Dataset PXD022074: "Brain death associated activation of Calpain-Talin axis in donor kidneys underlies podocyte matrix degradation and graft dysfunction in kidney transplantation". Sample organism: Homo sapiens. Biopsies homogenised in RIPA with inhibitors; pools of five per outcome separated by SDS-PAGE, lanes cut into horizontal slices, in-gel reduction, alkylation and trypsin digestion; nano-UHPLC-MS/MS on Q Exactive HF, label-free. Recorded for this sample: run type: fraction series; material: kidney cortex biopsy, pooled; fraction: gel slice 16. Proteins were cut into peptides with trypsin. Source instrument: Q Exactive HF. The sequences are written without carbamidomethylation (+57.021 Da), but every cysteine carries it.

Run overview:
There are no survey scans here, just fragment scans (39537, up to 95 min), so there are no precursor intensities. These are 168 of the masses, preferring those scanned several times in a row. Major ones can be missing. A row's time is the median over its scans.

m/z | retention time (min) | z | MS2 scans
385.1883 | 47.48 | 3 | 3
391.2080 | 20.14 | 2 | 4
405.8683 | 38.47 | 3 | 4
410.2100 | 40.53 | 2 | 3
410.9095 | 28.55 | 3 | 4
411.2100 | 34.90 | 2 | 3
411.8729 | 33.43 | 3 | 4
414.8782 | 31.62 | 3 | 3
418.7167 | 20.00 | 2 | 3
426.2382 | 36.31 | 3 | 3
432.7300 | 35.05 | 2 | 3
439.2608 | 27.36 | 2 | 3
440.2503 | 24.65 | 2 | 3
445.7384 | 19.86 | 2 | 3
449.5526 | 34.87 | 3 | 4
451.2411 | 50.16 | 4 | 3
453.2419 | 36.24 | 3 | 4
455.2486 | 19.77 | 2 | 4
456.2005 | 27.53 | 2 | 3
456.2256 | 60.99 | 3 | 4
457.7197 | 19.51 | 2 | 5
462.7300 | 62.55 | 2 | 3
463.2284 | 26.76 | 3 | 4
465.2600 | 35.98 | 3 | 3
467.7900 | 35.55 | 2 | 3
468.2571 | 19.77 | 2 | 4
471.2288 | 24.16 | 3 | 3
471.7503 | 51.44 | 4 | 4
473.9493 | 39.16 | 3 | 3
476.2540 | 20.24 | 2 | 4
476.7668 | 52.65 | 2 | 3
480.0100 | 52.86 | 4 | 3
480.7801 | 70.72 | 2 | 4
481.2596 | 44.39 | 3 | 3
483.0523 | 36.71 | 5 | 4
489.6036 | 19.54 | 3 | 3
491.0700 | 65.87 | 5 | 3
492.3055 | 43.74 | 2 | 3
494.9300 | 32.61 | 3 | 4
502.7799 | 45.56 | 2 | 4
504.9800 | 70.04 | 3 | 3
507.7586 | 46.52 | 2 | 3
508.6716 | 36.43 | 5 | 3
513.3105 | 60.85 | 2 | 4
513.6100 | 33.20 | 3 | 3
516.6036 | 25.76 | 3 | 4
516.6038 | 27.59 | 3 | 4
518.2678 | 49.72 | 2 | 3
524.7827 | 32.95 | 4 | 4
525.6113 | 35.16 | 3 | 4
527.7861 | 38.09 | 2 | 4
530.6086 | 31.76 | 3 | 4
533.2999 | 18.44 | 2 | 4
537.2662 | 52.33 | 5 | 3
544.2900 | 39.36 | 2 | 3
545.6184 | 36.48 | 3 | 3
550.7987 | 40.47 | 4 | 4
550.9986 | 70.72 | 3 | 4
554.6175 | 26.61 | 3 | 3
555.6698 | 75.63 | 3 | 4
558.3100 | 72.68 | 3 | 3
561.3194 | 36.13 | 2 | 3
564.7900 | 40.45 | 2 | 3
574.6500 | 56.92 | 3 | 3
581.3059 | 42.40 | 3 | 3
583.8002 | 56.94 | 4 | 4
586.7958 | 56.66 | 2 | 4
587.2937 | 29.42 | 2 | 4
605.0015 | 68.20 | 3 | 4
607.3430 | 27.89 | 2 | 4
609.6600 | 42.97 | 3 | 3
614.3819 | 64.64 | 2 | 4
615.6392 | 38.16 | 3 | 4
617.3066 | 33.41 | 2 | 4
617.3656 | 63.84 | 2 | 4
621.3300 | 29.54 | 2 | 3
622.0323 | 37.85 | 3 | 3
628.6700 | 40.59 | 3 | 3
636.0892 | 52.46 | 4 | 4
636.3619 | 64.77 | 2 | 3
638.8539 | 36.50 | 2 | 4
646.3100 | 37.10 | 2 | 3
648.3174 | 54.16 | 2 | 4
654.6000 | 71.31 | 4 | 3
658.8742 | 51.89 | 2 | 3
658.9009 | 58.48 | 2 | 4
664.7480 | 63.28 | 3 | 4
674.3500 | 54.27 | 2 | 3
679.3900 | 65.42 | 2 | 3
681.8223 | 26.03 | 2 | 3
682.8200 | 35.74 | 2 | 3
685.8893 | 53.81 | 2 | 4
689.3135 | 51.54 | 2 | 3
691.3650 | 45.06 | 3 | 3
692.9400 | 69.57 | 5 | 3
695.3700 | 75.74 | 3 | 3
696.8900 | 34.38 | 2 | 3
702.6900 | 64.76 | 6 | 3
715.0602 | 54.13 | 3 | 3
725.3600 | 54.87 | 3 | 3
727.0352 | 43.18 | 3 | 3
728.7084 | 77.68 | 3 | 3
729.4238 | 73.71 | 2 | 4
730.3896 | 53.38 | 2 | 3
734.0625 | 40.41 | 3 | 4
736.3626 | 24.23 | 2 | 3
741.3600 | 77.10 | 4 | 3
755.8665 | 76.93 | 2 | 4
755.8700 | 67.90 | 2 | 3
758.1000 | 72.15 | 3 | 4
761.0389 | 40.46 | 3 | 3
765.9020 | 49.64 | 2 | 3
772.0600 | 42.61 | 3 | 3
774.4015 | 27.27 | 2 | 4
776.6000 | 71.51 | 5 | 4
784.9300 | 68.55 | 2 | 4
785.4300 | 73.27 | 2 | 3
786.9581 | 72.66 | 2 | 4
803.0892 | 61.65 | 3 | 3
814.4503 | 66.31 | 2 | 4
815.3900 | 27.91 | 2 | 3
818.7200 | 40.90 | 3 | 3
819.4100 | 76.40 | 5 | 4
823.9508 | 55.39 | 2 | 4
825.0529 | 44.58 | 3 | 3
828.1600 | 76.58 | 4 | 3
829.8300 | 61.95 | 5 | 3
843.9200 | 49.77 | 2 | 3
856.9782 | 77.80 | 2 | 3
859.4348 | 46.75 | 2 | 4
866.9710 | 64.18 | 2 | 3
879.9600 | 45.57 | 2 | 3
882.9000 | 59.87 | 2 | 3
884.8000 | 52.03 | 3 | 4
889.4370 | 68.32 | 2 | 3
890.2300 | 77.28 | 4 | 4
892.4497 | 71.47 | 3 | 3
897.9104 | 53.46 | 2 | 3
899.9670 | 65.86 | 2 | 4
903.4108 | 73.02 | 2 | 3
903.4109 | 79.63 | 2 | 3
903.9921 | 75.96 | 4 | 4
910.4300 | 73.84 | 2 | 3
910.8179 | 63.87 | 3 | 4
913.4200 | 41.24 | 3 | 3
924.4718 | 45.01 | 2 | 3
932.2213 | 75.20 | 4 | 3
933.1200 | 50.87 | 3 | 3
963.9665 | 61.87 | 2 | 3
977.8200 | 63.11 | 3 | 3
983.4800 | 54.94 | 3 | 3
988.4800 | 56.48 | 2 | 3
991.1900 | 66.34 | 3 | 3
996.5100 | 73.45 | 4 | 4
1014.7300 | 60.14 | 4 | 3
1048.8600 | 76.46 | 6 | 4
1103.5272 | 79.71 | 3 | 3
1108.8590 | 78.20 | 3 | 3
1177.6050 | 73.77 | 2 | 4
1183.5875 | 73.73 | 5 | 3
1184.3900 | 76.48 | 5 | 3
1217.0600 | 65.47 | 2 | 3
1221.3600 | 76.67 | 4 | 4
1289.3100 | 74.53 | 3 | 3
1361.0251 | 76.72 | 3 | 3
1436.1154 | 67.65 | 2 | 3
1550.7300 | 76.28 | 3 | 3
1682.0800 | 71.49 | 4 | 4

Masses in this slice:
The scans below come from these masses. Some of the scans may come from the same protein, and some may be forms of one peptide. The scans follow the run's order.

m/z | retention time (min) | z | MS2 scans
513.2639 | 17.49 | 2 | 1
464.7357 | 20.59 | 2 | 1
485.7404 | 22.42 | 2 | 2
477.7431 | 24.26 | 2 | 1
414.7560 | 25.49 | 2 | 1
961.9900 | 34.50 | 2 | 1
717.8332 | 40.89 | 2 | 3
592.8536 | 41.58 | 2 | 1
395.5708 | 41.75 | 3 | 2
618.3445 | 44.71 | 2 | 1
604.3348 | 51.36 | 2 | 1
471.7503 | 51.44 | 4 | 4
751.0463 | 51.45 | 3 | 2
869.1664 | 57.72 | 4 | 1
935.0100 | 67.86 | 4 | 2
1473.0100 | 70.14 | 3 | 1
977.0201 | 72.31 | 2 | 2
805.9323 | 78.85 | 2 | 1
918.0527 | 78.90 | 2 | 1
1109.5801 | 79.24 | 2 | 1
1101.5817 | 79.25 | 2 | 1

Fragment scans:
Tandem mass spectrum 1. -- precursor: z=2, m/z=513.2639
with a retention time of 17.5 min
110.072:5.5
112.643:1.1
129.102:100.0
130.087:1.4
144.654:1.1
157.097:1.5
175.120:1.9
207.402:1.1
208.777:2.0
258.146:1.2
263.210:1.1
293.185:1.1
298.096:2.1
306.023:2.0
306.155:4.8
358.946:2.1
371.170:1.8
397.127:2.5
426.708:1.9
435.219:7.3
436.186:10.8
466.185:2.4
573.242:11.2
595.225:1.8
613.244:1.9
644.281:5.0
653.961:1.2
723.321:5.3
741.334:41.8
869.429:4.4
Putative IDs:
1) GVKPAHCEK (99%)
Fragment annotation: 436.19 = y(3), 573.24 = y(4), 644.28 = y(5), 741.33 = y(6), 371.17 = y(6)++, 869.43 = y(7), 435.22 = y(7)++, 157.10 = b(2), 130.09 = y(1)-NH3, 258.15 = y(2)-H2O, 723.32 = y(6)-H2O, 426.71 = y(7)-NH3++, 129.10 = a(2), 298.10 = HC internal, 306.16 = PAH internal, 466.19 = PAHC internal, 595.23 = PAHCE internal, 110.07 = imm. H

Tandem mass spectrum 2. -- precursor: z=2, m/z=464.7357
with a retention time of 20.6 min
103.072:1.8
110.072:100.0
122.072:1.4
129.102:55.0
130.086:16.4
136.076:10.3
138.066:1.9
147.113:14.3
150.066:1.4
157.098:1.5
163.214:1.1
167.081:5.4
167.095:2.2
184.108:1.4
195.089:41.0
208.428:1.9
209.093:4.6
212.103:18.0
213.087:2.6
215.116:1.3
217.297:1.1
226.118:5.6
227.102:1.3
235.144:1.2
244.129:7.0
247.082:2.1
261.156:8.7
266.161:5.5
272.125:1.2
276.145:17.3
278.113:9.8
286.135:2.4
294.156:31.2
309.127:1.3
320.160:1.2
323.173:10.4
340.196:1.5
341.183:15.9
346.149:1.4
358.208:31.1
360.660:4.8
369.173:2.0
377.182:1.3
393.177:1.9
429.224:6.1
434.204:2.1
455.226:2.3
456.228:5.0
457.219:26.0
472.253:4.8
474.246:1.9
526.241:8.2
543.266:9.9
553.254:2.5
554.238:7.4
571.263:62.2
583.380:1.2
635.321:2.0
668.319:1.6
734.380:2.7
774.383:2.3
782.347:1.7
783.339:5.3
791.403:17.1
Putative IDs:
1) HGVYNPNK (99%)
Fragment annotation: 147.11 = y(1), 261.16 = y(2), 358.21 = y(3), 472.25 = y(4), 635.32 = y(5), 734.38 = y(6), 791.40 = y(7), 195.09 = b(2), 294.16 = b(3), 457.22 = b(4), 571.26 = b(5), 286.14 = b(5)++, 668.32 = b(6), 782.35 = b(7), 129.10 = y(1)-H2O, 130.09 = y(1)-NH3, 244.13 = y(2)-NH3, 340.20 = y(3)-H2O, 341.18 = y(3)-NH3, 455.23 = y(4)-NH3, 774.38 = y(7)-NH3, 276.15 = b(3)-H2O, 553.25 = b(5)-H2O, 554.24 = b(5)-NH3, 167.10 = a(2), 266.16 = a(3), 429.22 = a(4), 543.27 = a(5), 456.23 = precursor-NH3++, 157.10 = GV internal, 184.11 = NP-CO internal, 212.10 = NP internal, 278.11 = YN internal, 320.16 = GVY internal, 377.18 = VYN internal, 434.20 = GVYN internal, 110.07 = imm. H, 136.08 = imm. Y

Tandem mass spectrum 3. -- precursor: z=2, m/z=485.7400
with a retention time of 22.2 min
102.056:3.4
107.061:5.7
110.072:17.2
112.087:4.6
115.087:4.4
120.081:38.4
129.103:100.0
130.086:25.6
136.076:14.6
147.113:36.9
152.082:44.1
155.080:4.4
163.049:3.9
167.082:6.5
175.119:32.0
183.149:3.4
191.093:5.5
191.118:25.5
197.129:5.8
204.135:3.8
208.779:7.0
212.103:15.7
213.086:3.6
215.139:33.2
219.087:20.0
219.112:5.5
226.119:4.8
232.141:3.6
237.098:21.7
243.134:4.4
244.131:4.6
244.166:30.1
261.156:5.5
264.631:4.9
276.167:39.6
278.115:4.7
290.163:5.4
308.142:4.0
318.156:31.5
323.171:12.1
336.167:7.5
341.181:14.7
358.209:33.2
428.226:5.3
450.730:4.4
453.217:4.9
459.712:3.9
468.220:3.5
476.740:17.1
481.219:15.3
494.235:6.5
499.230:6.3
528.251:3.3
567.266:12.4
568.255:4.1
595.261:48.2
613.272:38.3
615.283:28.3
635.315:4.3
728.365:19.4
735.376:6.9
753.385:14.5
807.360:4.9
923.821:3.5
Relative to scan 2, this peptide measures about 42.01 Da heavier. The peaks in common include scan 2's y(1), y(2), y(3) and y(5). Shifted by that mass: that scan's b(2) to 237.10, b(3) to 336.17, b(4) to 499.23, b(5) to 613.27.
Putative IDs:
1) [+42.0106]-HGVYNPNK (90%)
Fragment annotation: 147.11 = y(1), 261.16 = y(2), 358.21 = y(3), 635.32 = y(5), 237.10 = b(2), 336.17 = b(3), 499.23 = b(4), 613.27 = b(5), 129.10 = y(1)-H2O, 130.09 = y(1)-NH3, 244.13 = y(2)-NH3, 341.18 = y(3)-NH3, 219.09 = b(2)-H2O, 481.22 = b(4)-H2O, 595.26 = b(5)-H2O, 152.08 = a(1), 476.74 = precursor-H2O++, 212.10 = NP internal, 278.12 = YN internal, 110.07 = imm. H, 136.08 = imm. Y

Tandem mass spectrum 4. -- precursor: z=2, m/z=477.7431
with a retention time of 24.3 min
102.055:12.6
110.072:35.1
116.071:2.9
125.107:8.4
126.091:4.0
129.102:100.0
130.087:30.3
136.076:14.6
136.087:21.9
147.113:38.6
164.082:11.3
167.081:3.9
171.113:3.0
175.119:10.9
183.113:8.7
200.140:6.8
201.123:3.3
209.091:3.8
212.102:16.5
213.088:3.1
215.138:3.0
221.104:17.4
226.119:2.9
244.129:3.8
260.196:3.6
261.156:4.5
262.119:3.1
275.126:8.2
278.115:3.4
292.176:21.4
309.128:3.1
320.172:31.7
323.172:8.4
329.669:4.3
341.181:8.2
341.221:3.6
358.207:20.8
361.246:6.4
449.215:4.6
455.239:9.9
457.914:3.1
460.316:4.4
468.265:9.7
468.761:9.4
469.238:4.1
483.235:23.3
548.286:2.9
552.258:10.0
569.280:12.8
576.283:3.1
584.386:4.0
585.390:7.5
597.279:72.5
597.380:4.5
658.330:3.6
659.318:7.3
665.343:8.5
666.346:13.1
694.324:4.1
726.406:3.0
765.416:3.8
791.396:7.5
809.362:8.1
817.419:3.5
Compared with scan 2, the neutral mass is about 26.01 Da heavier. The peaks in common include that scan's y(1), y(2), y(3) and y(7). Moved by the same mass: that scan's b(2) to 221.10, b(3) to 320.17, b(4) to 483.24, b(5) to 597.28, b(6) to 694.32.
Putative IDs:
1) [+26.0157]-HGVYNPNK (85%)
2) other (15%)
Fragment annotation: 147.11 = y(1), 261.16 = y(2), 358.21 = y(3), 791.40 = y(7), 164.08 = b(1), 221.10 = b(2), 320.17 = b(3), 483.24 = b(4), 597.28 = b(5), 694.32 = b(6), 129.10 = y(1)-H2O, 130.09 = y(1)-NH3, 244.13 = y(2)-NH3, 341.18 = y(3)-NH3, 136.09 = a(1), 292.18 = a(3), 455.24 = a(4), 569.28 = a(5), 212.10 = NP internal, 278.12 = YN internal, 110.07 = imm. H, 136.08 = imm. Y

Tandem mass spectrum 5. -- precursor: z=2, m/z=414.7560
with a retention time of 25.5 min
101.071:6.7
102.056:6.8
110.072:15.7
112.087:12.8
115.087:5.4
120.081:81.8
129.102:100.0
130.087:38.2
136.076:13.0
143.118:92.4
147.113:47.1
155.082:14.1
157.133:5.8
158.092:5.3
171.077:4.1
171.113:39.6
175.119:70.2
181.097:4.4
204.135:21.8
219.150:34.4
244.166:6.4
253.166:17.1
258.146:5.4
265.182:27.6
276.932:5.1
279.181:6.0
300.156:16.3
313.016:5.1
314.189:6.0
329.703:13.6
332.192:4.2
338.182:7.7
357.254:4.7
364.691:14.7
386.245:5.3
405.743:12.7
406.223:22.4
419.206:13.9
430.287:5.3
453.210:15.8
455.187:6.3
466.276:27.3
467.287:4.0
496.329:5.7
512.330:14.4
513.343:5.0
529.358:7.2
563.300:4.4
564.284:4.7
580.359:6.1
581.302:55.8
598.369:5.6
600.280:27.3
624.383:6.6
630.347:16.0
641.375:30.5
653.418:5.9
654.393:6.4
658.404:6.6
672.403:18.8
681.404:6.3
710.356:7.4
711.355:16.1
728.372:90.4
Putative IDs:
1) GLEVVRR (95%)
Fragment annotation: 175.12 = y(1), 430.29 = y(3), 529.36 = y(4), 265.18 = y(4)++, 658.40 = y(5), 329.70 = y(5)++, 386.25 = y(6)++, 171.11 = b(2), 300.16 = b(3), 654.39 = b(6), 158.09 = y(1)-NH3, 512.33 = y(4)-NH3, 641.38 = y(5)-NH3, 143.12 = a(2), 102.06 = imm. E, 112.09 = imm. R-NH3

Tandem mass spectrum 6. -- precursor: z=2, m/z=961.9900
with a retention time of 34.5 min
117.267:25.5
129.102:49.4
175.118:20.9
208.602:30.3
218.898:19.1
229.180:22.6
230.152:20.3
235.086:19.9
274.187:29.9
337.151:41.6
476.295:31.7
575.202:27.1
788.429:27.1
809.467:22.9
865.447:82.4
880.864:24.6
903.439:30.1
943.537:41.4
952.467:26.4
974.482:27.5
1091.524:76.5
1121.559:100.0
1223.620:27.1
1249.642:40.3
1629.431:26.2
Putative IDs:
1) TKENAEKFADTVQGEVR with an M+1 precursor (95%)
Fragment annotation: 175.12 = y(1), 274.19 = y(2), 788.43 = y(7), 903.44 = y(8), 974.48 = y(9), 1121.56 = y(10), 1249.64 = y(11), 230.15 = b(2), 952.47 = precursor-H2O++

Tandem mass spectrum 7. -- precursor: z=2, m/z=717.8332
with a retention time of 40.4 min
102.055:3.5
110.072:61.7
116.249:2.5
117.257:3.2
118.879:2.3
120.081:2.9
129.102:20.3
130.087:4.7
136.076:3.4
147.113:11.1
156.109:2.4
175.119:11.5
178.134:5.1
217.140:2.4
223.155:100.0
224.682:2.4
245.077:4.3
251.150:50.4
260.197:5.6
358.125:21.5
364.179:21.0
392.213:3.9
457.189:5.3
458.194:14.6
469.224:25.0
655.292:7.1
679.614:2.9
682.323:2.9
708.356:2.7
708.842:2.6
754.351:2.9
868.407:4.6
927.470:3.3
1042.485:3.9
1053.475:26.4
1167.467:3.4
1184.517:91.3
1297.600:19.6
Putative IDs:
1) HIMGQNVADYMR (99%)
Fragment annotation: 175.12 = y(1), 469.22 = y(3), 655.29 = y(5), 754.35 = y(6), 868.41 = y(7), 1053.48 = y(9), 1184.52 = y(10), 1297.60 = y(11), 251.15 = b(2), 364.18 = b(3)-H2O, 223.16 = a(2), 110.07 = imm. H, 136.08 = imm. Y

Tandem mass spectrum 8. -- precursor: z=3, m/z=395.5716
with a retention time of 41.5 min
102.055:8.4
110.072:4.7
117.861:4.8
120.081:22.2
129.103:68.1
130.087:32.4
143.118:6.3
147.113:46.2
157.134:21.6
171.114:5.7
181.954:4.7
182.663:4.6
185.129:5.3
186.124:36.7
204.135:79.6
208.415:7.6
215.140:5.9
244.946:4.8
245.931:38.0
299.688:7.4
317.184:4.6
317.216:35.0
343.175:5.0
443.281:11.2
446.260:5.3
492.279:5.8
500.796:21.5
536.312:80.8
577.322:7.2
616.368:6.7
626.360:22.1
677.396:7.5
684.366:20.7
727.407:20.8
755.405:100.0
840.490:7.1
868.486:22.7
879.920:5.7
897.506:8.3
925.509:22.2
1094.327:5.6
Putative IDs:
1) IADRLGLELGK (99%)
Fragment annotation: 147.11 = y(1), 204.14 = y(2), 317.22 = y(3), 446.26 = y(4), 616.37 = y(6), 443.28 = y(8)++, 500.80 = y(9)++, 536.31 = y(10)++, 185.13 = b(2), 626.36 = b(6), 868.49 = b(8), 129.10 = y(1)-H2O, 130.09 = y(1)-NH3, 186.12 = y(2)-H2O, 492.28 = y(9)-NH3++, 157.13 = a(2), 840.49 = a(8), 143.12 = LG-CO internal, 171.11 = LG internal, 343.18 = ADR internal, 102.06 = imm. E

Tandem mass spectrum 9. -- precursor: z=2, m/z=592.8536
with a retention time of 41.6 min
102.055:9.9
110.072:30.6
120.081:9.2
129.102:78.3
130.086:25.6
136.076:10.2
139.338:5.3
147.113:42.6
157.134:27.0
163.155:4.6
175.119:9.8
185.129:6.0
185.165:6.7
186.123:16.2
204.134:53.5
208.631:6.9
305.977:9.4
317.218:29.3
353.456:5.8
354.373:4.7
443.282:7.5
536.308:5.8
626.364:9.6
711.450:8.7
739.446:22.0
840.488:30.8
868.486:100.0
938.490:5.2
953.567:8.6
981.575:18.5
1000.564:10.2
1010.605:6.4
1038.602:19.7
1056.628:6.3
Same neutral mass as scan 8, at another charge and at about the same time. Recurring here: scan 8's b(2), b(6), b(8), y(1), y(2), y(3), y(8)++ and y(10)++.
Putative IDs:
1) IADRLGLELGK (99%)
Fragment annotation: 147.11 = y(1), 204.13 = y(2), 317.22 = y(3), 443.28 = y(8)++, 1000.56 = y(9), 536.31 = y(10)++, 185.13 = b(2), 626.36 = b(6), 739.45 = b(7), 868.49 = b(8), 981.58 = b(9), 1038.60 = b(10), 129.10 = y(1)-H2O, 130.09 = y(1)-NH3, 186.12 = y(2)-H2O, 711.45 = y(7)-H2O, 157.13 = a(2), 1010.61 = a(10), 102.06 = imm. E

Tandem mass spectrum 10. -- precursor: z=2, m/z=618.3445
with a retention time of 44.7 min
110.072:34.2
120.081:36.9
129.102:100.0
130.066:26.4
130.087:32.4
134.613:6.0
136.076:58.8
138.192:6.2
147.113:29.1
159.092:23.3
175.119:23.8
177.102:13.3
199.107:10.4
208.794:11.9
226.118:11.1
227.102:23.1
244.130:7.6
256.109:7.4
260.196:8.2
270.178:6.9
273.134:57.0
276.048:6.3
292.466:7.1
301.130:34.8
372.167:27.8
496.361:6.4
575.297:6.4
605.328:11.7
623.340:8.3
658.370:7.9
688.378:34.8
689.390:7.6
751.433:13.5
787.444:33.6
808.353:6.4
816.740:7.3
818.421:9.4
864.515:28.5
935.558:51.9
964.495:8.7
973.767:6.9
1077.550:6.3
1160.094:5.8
Putative IDs:
1) NWALKESFIK (99%)
Fragment annotation: 147.11 = y(1), 260.20 = y(2), 623.34 = y(5), 751.43 = y(6), 864.52 = y(7), 935.56 = y(8), 301.13 = b(2), 372.17 = b(3), 129.10 = y(1)-H2O, 130.09 = y(1)-NH3, 605.33 = y(5)-H2O, 273.13 = a(2), 120.08 = imm. F, 159.09 = imm. W

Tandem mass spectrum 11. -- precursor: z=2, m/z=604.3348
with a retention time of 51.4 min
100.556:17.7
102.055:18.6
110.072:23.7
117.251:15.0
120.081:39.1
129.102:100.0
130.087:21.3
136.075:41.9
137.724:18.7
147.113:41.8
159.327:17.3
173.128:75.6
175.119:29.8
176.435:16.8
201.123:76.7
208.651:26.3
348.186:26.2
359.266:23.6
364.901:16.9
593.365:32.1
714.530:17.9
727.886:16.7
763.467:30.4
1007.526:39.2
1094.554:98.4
Putative IDs:
1) ISDEGIAYLVK (90%)
Fragment annotation: 147.11 = y(1), 359.27 = y(3), 593.37 = y(5), 763.47 = y(7), 1007.53 = y(9), 1094.55 = y(10), 201.12 = b(2), 129.10 = y(1)-H2O, 130.09 = y(1)-NH3, 173.13 = a(2), 102.06 = imm. E, 136.08 = imm. Y

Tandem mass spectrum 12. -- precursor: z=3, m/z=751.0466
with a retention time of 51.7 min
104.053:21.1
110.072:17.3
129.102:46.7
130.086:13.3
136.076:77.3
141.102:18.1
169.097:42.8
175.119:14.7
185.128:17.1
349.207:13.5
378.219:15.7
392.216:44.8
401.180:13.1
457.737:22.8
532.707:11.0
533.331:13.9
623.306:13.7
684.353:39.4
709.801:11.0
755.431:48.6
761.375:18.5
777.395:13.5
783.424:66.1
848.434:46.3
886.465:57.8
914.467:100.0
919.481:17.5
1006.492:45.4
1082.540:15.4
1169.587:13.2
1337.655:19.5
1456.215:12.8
Putative IDs:
1) HRGYLGVMPAYSAAEDALTTK (99%)
Fragment annotation: 349.21 = y(3), 533.33 = y(5), 777.40 = y(7), 848.43 = y(8), 919.48 = y(9), 1006.49 = y(10), 1169.59 = y(11), 1337.66 = y(13), 684.35 = b(6), 783.42 = b(7), 392.22 = b(7)++, 914.47 = b(8), 457.74 = b(8)++, 1082.54 = b(10), 623.31 = b(11)++, 129.10 = y(1)-H2O, 130.09 = y(1)-NH3, 755.43 = a(7), 886.47 = a(8), 141.10 = PA-CO internal, 169.10 = PA internal, 185.13 = AL internal, 104.05 = imm. M, 110.07 = imm. H, 136.08 = imm. Y

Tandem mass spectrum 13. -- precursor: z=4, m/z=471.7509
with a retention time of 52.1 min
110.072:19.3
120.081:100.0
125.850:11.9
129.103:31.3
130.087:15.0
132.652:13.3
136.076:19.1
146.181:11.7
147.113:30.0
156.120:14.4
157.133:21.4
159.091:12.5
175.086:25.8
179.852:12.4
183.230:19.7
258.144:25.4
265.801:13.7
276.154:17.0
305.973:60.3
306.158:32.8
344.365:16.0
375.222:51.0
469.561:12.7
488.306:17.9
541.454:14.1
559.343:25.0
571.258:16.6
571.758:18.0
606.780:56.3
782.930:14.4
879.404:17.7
Putative IDs:
1) FWKEHHFEAIALVEK (99%)
Fragment annotation: 147.11 = y(1), 276.15 = y(2), 375.22 = y(3), 488.31 = y(4), 559.34 = y(5), 571.26 = b(8)++, 606.78 = b(9)++, 129.10 = y(1)-H2O, 130.09 = y(1)-NH3, 258.14 = y(2)-H2O, 306.16 = a(2), 110.07 = imm. H, 120.08 = imm. F, 159.09 = imm. W, 571.76 = b(8)++ isotope

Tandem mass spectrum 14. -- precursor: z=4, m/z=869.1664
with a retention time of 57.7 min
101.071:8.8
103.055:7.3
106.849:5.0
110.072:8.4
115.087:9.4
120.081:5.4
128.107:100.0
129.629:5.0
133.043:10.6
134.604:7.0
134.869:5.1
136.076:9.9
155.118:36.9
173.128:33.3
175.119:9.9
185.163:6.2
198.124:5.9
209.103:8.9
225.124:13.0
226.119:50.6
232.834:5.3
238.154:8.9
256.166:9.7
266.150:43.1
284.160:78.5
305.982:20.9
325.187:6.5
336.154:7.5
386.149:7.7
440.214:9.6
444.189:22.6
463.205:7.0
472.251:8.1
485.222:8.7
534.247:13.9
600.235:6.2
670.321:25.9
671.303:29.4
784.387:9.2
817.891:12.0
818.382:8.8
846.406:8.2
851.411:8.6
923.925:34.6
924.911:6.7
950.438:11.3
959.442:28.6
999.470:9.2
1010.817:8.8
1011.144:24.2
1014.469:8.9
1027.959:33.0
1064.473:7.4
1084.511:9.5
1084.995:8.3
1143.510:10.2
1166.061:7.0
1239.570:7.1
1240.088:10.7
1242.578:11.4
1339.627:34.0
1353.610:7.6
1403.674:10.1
Putative IDs:
1) [+42.0106]-LQCPQVDLFYLHAPDHGTPVEETLHACQR (85%)
2) other (15%)
Fragment annotation: 175.12 = y(1), 463.21 = y(3), 534.25 = y(4), 671.30 = y(5), 336.15 = y(5)++, 784.39 = y(6), 1014.47 = y(8), 1143.51 = y(9), 1242.58 = y(10), 1339.63 = y(11), 670.32 = y(11)++, 817.89 = y(14)++, 923.93 = y(16)++, 959.44 = y(17)++, 1027.96 = y(18)++, 1084.51 = y(19)++, 1239.57 = y(21)++, 1353.61 = y(23)++, 1010.82 = y(26)+++, 284.16 = b(2), 444.19 = b(3), 1166.06 = b(20)++, 950.44 = y(17)-H2O++, 266.15 = b(2)-H2O, 128.11 = a(1), 256.17 = a(2), 198.12 = PQ-CO internal, 209.10 = HA internal, 226.12 = PQ internal, 325.19 = PQV internal, 386.15 = QCP internal, 440.21 = PQVD internal, 101.07 = imm. Q, 110.07 = imm. H, 120.08 = imm. F, 133.04 = imm. C(cam), 136.08 = imm. Y, 1011.14 = y(26)+++ isotope

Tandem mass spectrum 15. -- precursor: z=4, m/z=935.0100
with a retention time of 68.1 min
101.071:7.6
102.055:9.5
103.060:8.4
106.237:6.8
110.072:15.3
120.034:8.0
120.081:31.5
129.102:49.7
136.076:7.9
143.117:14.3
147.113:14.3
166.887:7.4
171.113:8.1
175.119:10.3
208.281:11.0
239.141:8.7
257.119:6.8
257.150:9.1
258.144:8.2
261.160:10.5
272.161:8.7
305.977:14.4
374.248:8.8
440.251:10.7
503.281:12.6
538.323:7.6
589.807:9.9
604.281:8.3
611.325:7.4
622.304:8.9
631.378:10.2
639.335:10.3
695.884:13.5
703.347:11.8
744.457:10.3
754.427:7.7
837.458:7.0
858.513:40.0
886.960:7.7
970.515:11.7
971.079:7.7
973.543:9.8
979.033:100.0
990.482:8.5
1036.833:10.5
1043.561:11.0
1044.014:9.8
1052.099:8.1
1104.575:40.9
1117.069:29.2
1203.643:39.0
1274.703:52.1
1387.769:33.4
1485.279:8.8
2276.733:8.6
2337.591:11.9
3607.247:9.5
Putative IDs:
1) GITSVVPSHQATVLLFEPSNGTLLAVMDGNVITAKR with an M+1 precursor (90%)
Fragment annotation: 175.12 = y(1), 374.25 = y(3), 858.51 = y(8), 973.54 = y(9), 1104.58 = y(10), 1203.64 = y(11), 1274.70 = y(12), 1387.77 = y(13), 979.03 = y(19)++, 1043.56 = y(20)++, 1117.07 = y(21)++, 171.11 = b(2), 272.16 = b(3), 589.81 = b(12)++, 639.34 = b(13)++, 695.88 = b(14)++, 970.52 = y(19)-NH3++, 440.25 = b(5)-H2O, 143.12 = a(2), 261.16 = LF internal, 503.28 = LLFE internal, 101.07 = imm. Q, 102.06 = imm. E, 110.07 = imm. H, 120.08 = imm. F

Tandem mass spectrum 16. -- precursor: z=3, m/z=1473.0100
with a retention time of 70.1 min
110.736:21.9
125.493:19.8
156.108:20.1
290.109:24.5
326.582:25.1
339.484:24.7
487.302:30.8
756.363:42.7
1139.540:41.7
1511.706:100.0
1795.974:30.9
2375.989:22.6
Putative IDs:
1) FGMDKIYEGQVEVTGDEYNVESIDGQPGAFTCYLDAGLAR with an M+2 precursor (40%)
2) FGMDKIYEGQVEVTGDEYN[+0.9840]VESIDGQPGAFTCYLDAGLAR with an M+1 precursor (10%)
3) FGMDKIYEGQVEVTGDEYNVESIDGQ[+0.9840]PGAFTCYLDAGLAR with an M+1 precursor (5%)
4) other (45%)
Fragment annotation for the leading candidate: 487.30 = y(5), 1139.54 = y(10), 1511.71 = y(14), 756.36 = y(14)++

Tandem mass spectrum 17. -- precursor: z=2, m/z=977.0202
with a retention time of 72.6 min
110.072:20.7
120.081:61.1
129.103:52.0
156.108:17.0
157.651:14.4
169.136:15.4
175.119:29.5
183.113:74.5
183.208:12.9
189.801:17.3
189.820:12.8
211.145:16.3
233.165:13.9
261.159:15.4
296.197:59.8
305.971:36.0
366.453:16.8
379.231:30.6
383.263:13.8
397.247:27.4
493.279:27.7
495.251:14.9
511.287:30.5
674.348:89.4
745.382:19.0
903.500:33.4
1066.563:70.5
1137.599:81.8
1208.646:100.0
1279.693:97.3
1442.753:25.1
Putative IDs:
1) [+26.0157]-VGLTNYAAAYCTGLLLAR (90%)
Fragment annotation: 175.12 = y(1), 903.50 = y(8), 1066.56 = y(9), 1137.60 = y(10), 1208.65 = y(11), 1279.69 = y(12), 1442.75 = y(13), 183.11 = b(2), 296.20 = b(3), 397.25 = b(4), 511.29 = b(5), 674.35 = b(6), 745.38 = b(7), 379.23 = b(4)-H2O, 493.28 = b(5)-H2O

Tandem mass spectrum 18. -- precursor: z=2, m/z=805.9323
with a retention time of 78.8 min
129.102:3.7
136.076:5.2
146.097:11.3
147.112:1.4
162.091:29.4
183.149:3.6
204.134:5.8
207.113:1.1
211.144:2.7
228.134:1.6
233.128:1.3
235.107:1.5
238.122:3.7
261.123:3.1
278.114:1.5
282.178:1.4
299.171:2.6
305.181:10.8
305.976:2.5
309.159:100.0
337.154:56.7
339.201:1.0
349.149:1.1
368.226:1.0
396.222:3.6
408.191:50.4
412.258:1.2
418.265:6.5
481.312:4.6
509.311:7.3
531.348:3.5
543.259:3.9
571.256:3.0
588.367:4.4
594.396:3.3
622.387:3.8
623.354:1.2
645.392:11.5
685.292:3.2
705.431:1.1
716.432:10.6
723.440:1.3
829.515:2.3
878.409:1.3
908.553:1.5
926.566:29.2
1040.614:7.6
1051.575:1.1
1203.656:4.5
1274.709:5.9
Putative IDs:
1) [+26.0157]-FYAYNPLAGGLLTGK (90%)
Fragment annotation: 147.11 = y(1), 204.13 = y(2), 305.18 = y(3), 418.27 = y(4), 531.35 = y(5), 588.37 = y(6), 645.39 = y(7), 716.43 = y(8), 829.52 = y(9), 926.57 = y(10), 1040.61 = y(11), 1274.71 = y(13), 337.15 = b(2), 408.19 = b(3), 571.26 = b(4), 685.29 = b(5), 129.10 = y(1)-H2O, 908.55 = y(10)-H2O, 878.41 = b(7)-NH3, 146.10 = a(1), 309.16 = a(2), 543.26 = a(4), 183.15 = PL-CO internal, 207.11 = YA-CO internal, 211.14 = PL internal, 228.13 = GGL internal, 235.11 = YA internal, 278.11 = YN internal, 282.18 = PLA internal, 299.17 = LAGG internal, 339.20 = PLAG internal, 349.15 = AYN internal, 396.22 = NPLA internal, 509.31 = PLAGGL internal, 136.08 = imm. Y

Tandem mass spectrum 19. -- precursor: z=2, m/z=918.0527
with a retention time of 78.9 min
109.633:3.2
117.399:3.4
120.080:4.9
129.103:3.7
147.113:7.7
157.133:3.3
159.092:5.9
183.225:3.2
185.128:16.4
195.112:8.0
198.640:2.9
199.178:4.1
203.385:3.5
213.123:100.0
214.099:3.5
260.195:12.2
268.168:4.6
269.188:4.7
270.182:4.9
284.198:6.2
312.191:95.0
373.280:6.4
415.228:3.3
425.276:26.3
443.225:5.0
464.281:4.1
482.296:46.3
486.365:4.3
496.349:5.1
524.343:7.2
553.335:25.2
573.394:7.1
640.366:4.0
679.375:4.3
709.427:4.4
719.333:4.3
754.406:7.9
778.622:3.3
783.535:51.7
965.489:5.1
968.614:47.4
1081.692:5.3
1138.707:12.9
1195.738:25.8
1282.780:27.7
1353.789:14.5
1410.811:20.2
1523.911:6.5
Putative IDs:
1) [+42.0106]-VAVLGASGGIGQPLSLLLK (90%)
Fragment annotation: 147.11 = y(1), 260.20 = y(2), 373.28 = y(3), 486.37 = y(4), 573.39 = y(5), 783.54 = y(7), 968.61 = y(9), 1081.69 = y(10), 1138.71 = y(11), 1195.74 = y(12), 1282.78 = y(13), 1353.79 = y(14), 1410.81 = y(15), 1523.91 = y(16), 213.12 = b(2), 312.19 = b(3), 425.28 = b(4), 482.30 = b(5), 553.34 = b(6), 640.37 = b(7), 754.41 = b(9), 129.10 = y(1)-H2O, 195.11 = b(2)-H2O, 464.28 = b(5)-H2O, 679.38 = b(8)-H2O, 185.13 = a(2), 284.20 = a(3), 270.18 = VLG internal, 524.34 = PLSLL internal

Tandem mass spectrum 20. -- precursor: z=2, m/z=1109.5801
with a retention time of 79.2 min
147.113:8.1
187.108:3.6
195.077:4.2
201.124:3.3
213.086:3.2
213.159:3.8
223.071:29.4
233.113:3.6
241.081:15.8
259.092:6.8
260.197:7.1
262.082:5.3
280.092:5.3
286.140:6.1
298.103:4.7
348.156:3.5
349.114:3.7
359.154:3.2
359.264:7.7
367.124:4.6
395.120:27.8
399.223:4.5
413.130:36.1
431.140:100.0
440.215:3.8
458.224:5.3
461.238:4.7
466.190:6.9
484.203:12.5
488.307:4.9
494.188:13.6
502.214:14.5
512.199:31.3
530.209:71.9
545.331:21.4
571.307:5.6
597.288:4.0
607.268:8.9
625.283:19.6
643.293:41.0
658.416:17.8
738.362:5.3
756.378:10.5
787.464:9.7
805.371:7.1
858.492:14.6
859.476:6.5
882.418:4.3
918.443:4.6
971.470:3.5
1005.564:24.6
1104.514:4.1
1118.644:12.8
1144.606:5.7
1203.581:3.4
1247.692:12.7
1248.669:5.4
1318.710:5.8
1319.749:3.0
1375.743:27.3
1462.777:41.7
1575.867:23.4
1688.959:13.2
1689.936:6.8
Putative IDs:
1) [+42.0106]-ESGDVLLSGAEIFAELGEVIK (85%)
2) other (15%)
Fragment annotation: 147.11 = y(1), 260.20 = y(2), 359.26 = y(3), 488.31 = y(4), 545.33 = y(5), 658.42 = y(6), 787.46 = y(7), 858.49 = y(8), 1005.56 = y(9), 1118.64 = y(10), 1247.69 = y(11), 1318.71 = y(12), 1375.74 = y(13), 1462.78 = y(14), 1575.87 = y(15), 1688.96 = y(16), 259.09 = b(2), 431.14 = b(4), 530.21 = b(5), 643.29 = b(6), 756.38 = b(7), 971.47 = b(10), 241.08 = b(2)-H2O, 298.10 = b(3)-H2O, 413.13 = b(4)-H2O, 512.20 = b(5)-H2O, 625.28 = b(6)-H2O, 738.36 = b(7)-H2O, 882.42 = b(9)-H2O, 502.21 = a(5), 201.12 = LS internal, 213.16 = VL internal, 286.14 = GEV internal, 348.16 = FAE internal, 359.15 = SGDV internal, 399.22 = LGEV internal, 461.24 = AEIF internal

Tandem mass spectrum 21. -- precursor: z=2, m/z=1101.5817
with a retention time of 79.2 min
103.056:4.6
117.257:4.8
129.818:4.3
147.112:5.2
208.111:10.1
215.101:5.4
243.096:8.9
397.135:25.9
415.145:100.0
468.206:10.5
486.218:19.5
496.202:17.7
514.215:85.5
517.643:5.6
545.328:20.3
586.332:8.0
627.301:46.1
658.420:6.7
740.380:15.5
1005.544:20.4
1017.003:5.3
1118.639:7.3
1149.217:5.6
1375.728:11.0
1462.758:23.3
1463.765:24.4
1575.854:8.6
Against scan 20, this peptide measures about 16.00 Da lighter. Shared peaks include that scan's y(1), y(5), y(6), y(9), y(10), y(13), y(14) and y(15). Shifted by that mass: scan 20's b(2) to 243.10, b(4) to 415.15, b(5) to 514.22, b(6) to 627.30, b(7) to 740.38.
Putative IDs:
1) [+26.0157]-ESGDVLLSGAEIFAELGEVIK (90%)
Fragment annotation: 147.11 = y(1), 545.33 = y(5), 658.42 = y(6), 1005.54 = y(9), 1118.64 = y(10), 1375.73 = y(13), 1462.76 = y(14), 1575.85 = y(15), 243.10 = b(2), 415.15 = b(4), 514.22 = b(5), 627.30 = b(6), 740.38 = b(7), 397.14 = b(4)-H2O, 496.20 = b(5)-H2O, 215.10 = a(2), 486.22 = a(5), 1463.77 = y(14) isotope

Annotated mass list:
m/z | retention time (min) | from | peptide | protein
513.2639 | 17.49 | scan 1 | GVKPAHCEK | CRYM
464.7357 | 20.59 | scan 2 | HGVYNPNK | MDH2
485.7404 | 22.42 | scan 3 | [+42.0106]-HGVYNPNK | MDH2
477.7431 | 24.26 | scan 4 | [+26.0157]-HGVYNPNK | MDH2
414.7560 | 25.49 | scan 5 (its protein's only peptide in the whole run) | GLEVVRR | DPH5 (rests on one peptide)
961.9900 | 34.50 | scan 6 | TKENAEKFADTVQGEVR with an M+1 precursor | CRYM
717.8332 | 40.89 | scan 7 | HIMGQNVADYMR | RPL5
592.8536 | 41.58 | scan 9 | IADRLGLELGK | PRPS1 (or a close relative)
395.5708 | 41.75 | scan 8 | IADRLGLELGK | PRPS1 (or a close relative)
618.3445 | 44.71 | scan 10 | NWALKESFIK | AASDHPPT
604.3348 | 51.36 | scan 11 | ISDEGIAYLVK | RFC4
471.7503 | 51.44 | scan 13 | FWKEHHFEAIALVEK | AKR7A2
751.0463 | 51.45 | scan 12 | HRGYLGVMPAYSAAEDALTTK | CRYM
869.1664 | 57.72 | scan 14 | [+42.0106]-LQCPQVDLFYLHAPDHGTPVEETLHACQR | AKR7A2
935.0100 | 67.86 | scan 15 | GITSVVPSHQATVLLFEPSNGTLLAVMDGNVITAKR with an M+1 precursor | CRYM
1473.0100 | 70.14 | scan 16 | FGMDKIYEGQVEVTGDEYNVESIDGQPGAFTCYLDAGLAR with an M+2 precursor (only a guess) | RPL5, if the peptide is right
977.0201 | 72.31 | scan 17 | [+26.0157]-VGLTNYAAAYCTGLLLAR | RPL5
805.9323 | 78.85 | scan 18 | [+26.0157]-FYAYNPLAGGLLTGK | AKR7A2 (or a close relative)
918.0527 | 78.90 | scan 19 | [+42.0106]-VAVLGASGGIGQPLSLLLK | MDH2
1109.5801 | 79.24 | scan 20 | [+42.0106]-ESGDVLLSGAEIFAELGEVIK | CRYM
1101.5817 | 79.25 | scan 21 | [+26.0157]-ESGDVLLSGAEIFAELGEVIK | CRYM

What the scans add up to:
- Scans 1, 6, 12, 15, 20 and 21: 5 peptides of Ketimine reductase mu-crystallin (CRYM, Q14894). These scans cover residues 55-75, 84-119, 170-186 and 257-286 of its 314 residues.
- Scans 2, 3, 4 and 19: 2 peptides of Malate dehydrogenase, mitochondrial (MDH2, P40926). These scans cover residues 27-45 and 158-165 of its 338 residues.
- Scans 7 and 17: 2 peptides of Large ribosomal subunit protein uL18 (RPL5, P46777). These scans cover residues 90-107 and 198-209 of its 297 residues. Scan 16 may belong here too.
- Scans 13, 14 and 18: 3 peptides of Aflatoxin B1 aldehyde reductase member 2 (AKR7A2, O43488). These scans cover residues 130-158, 222-236 and 264-278 of its 359 residues. 1 of the peptides could also come from a close relative.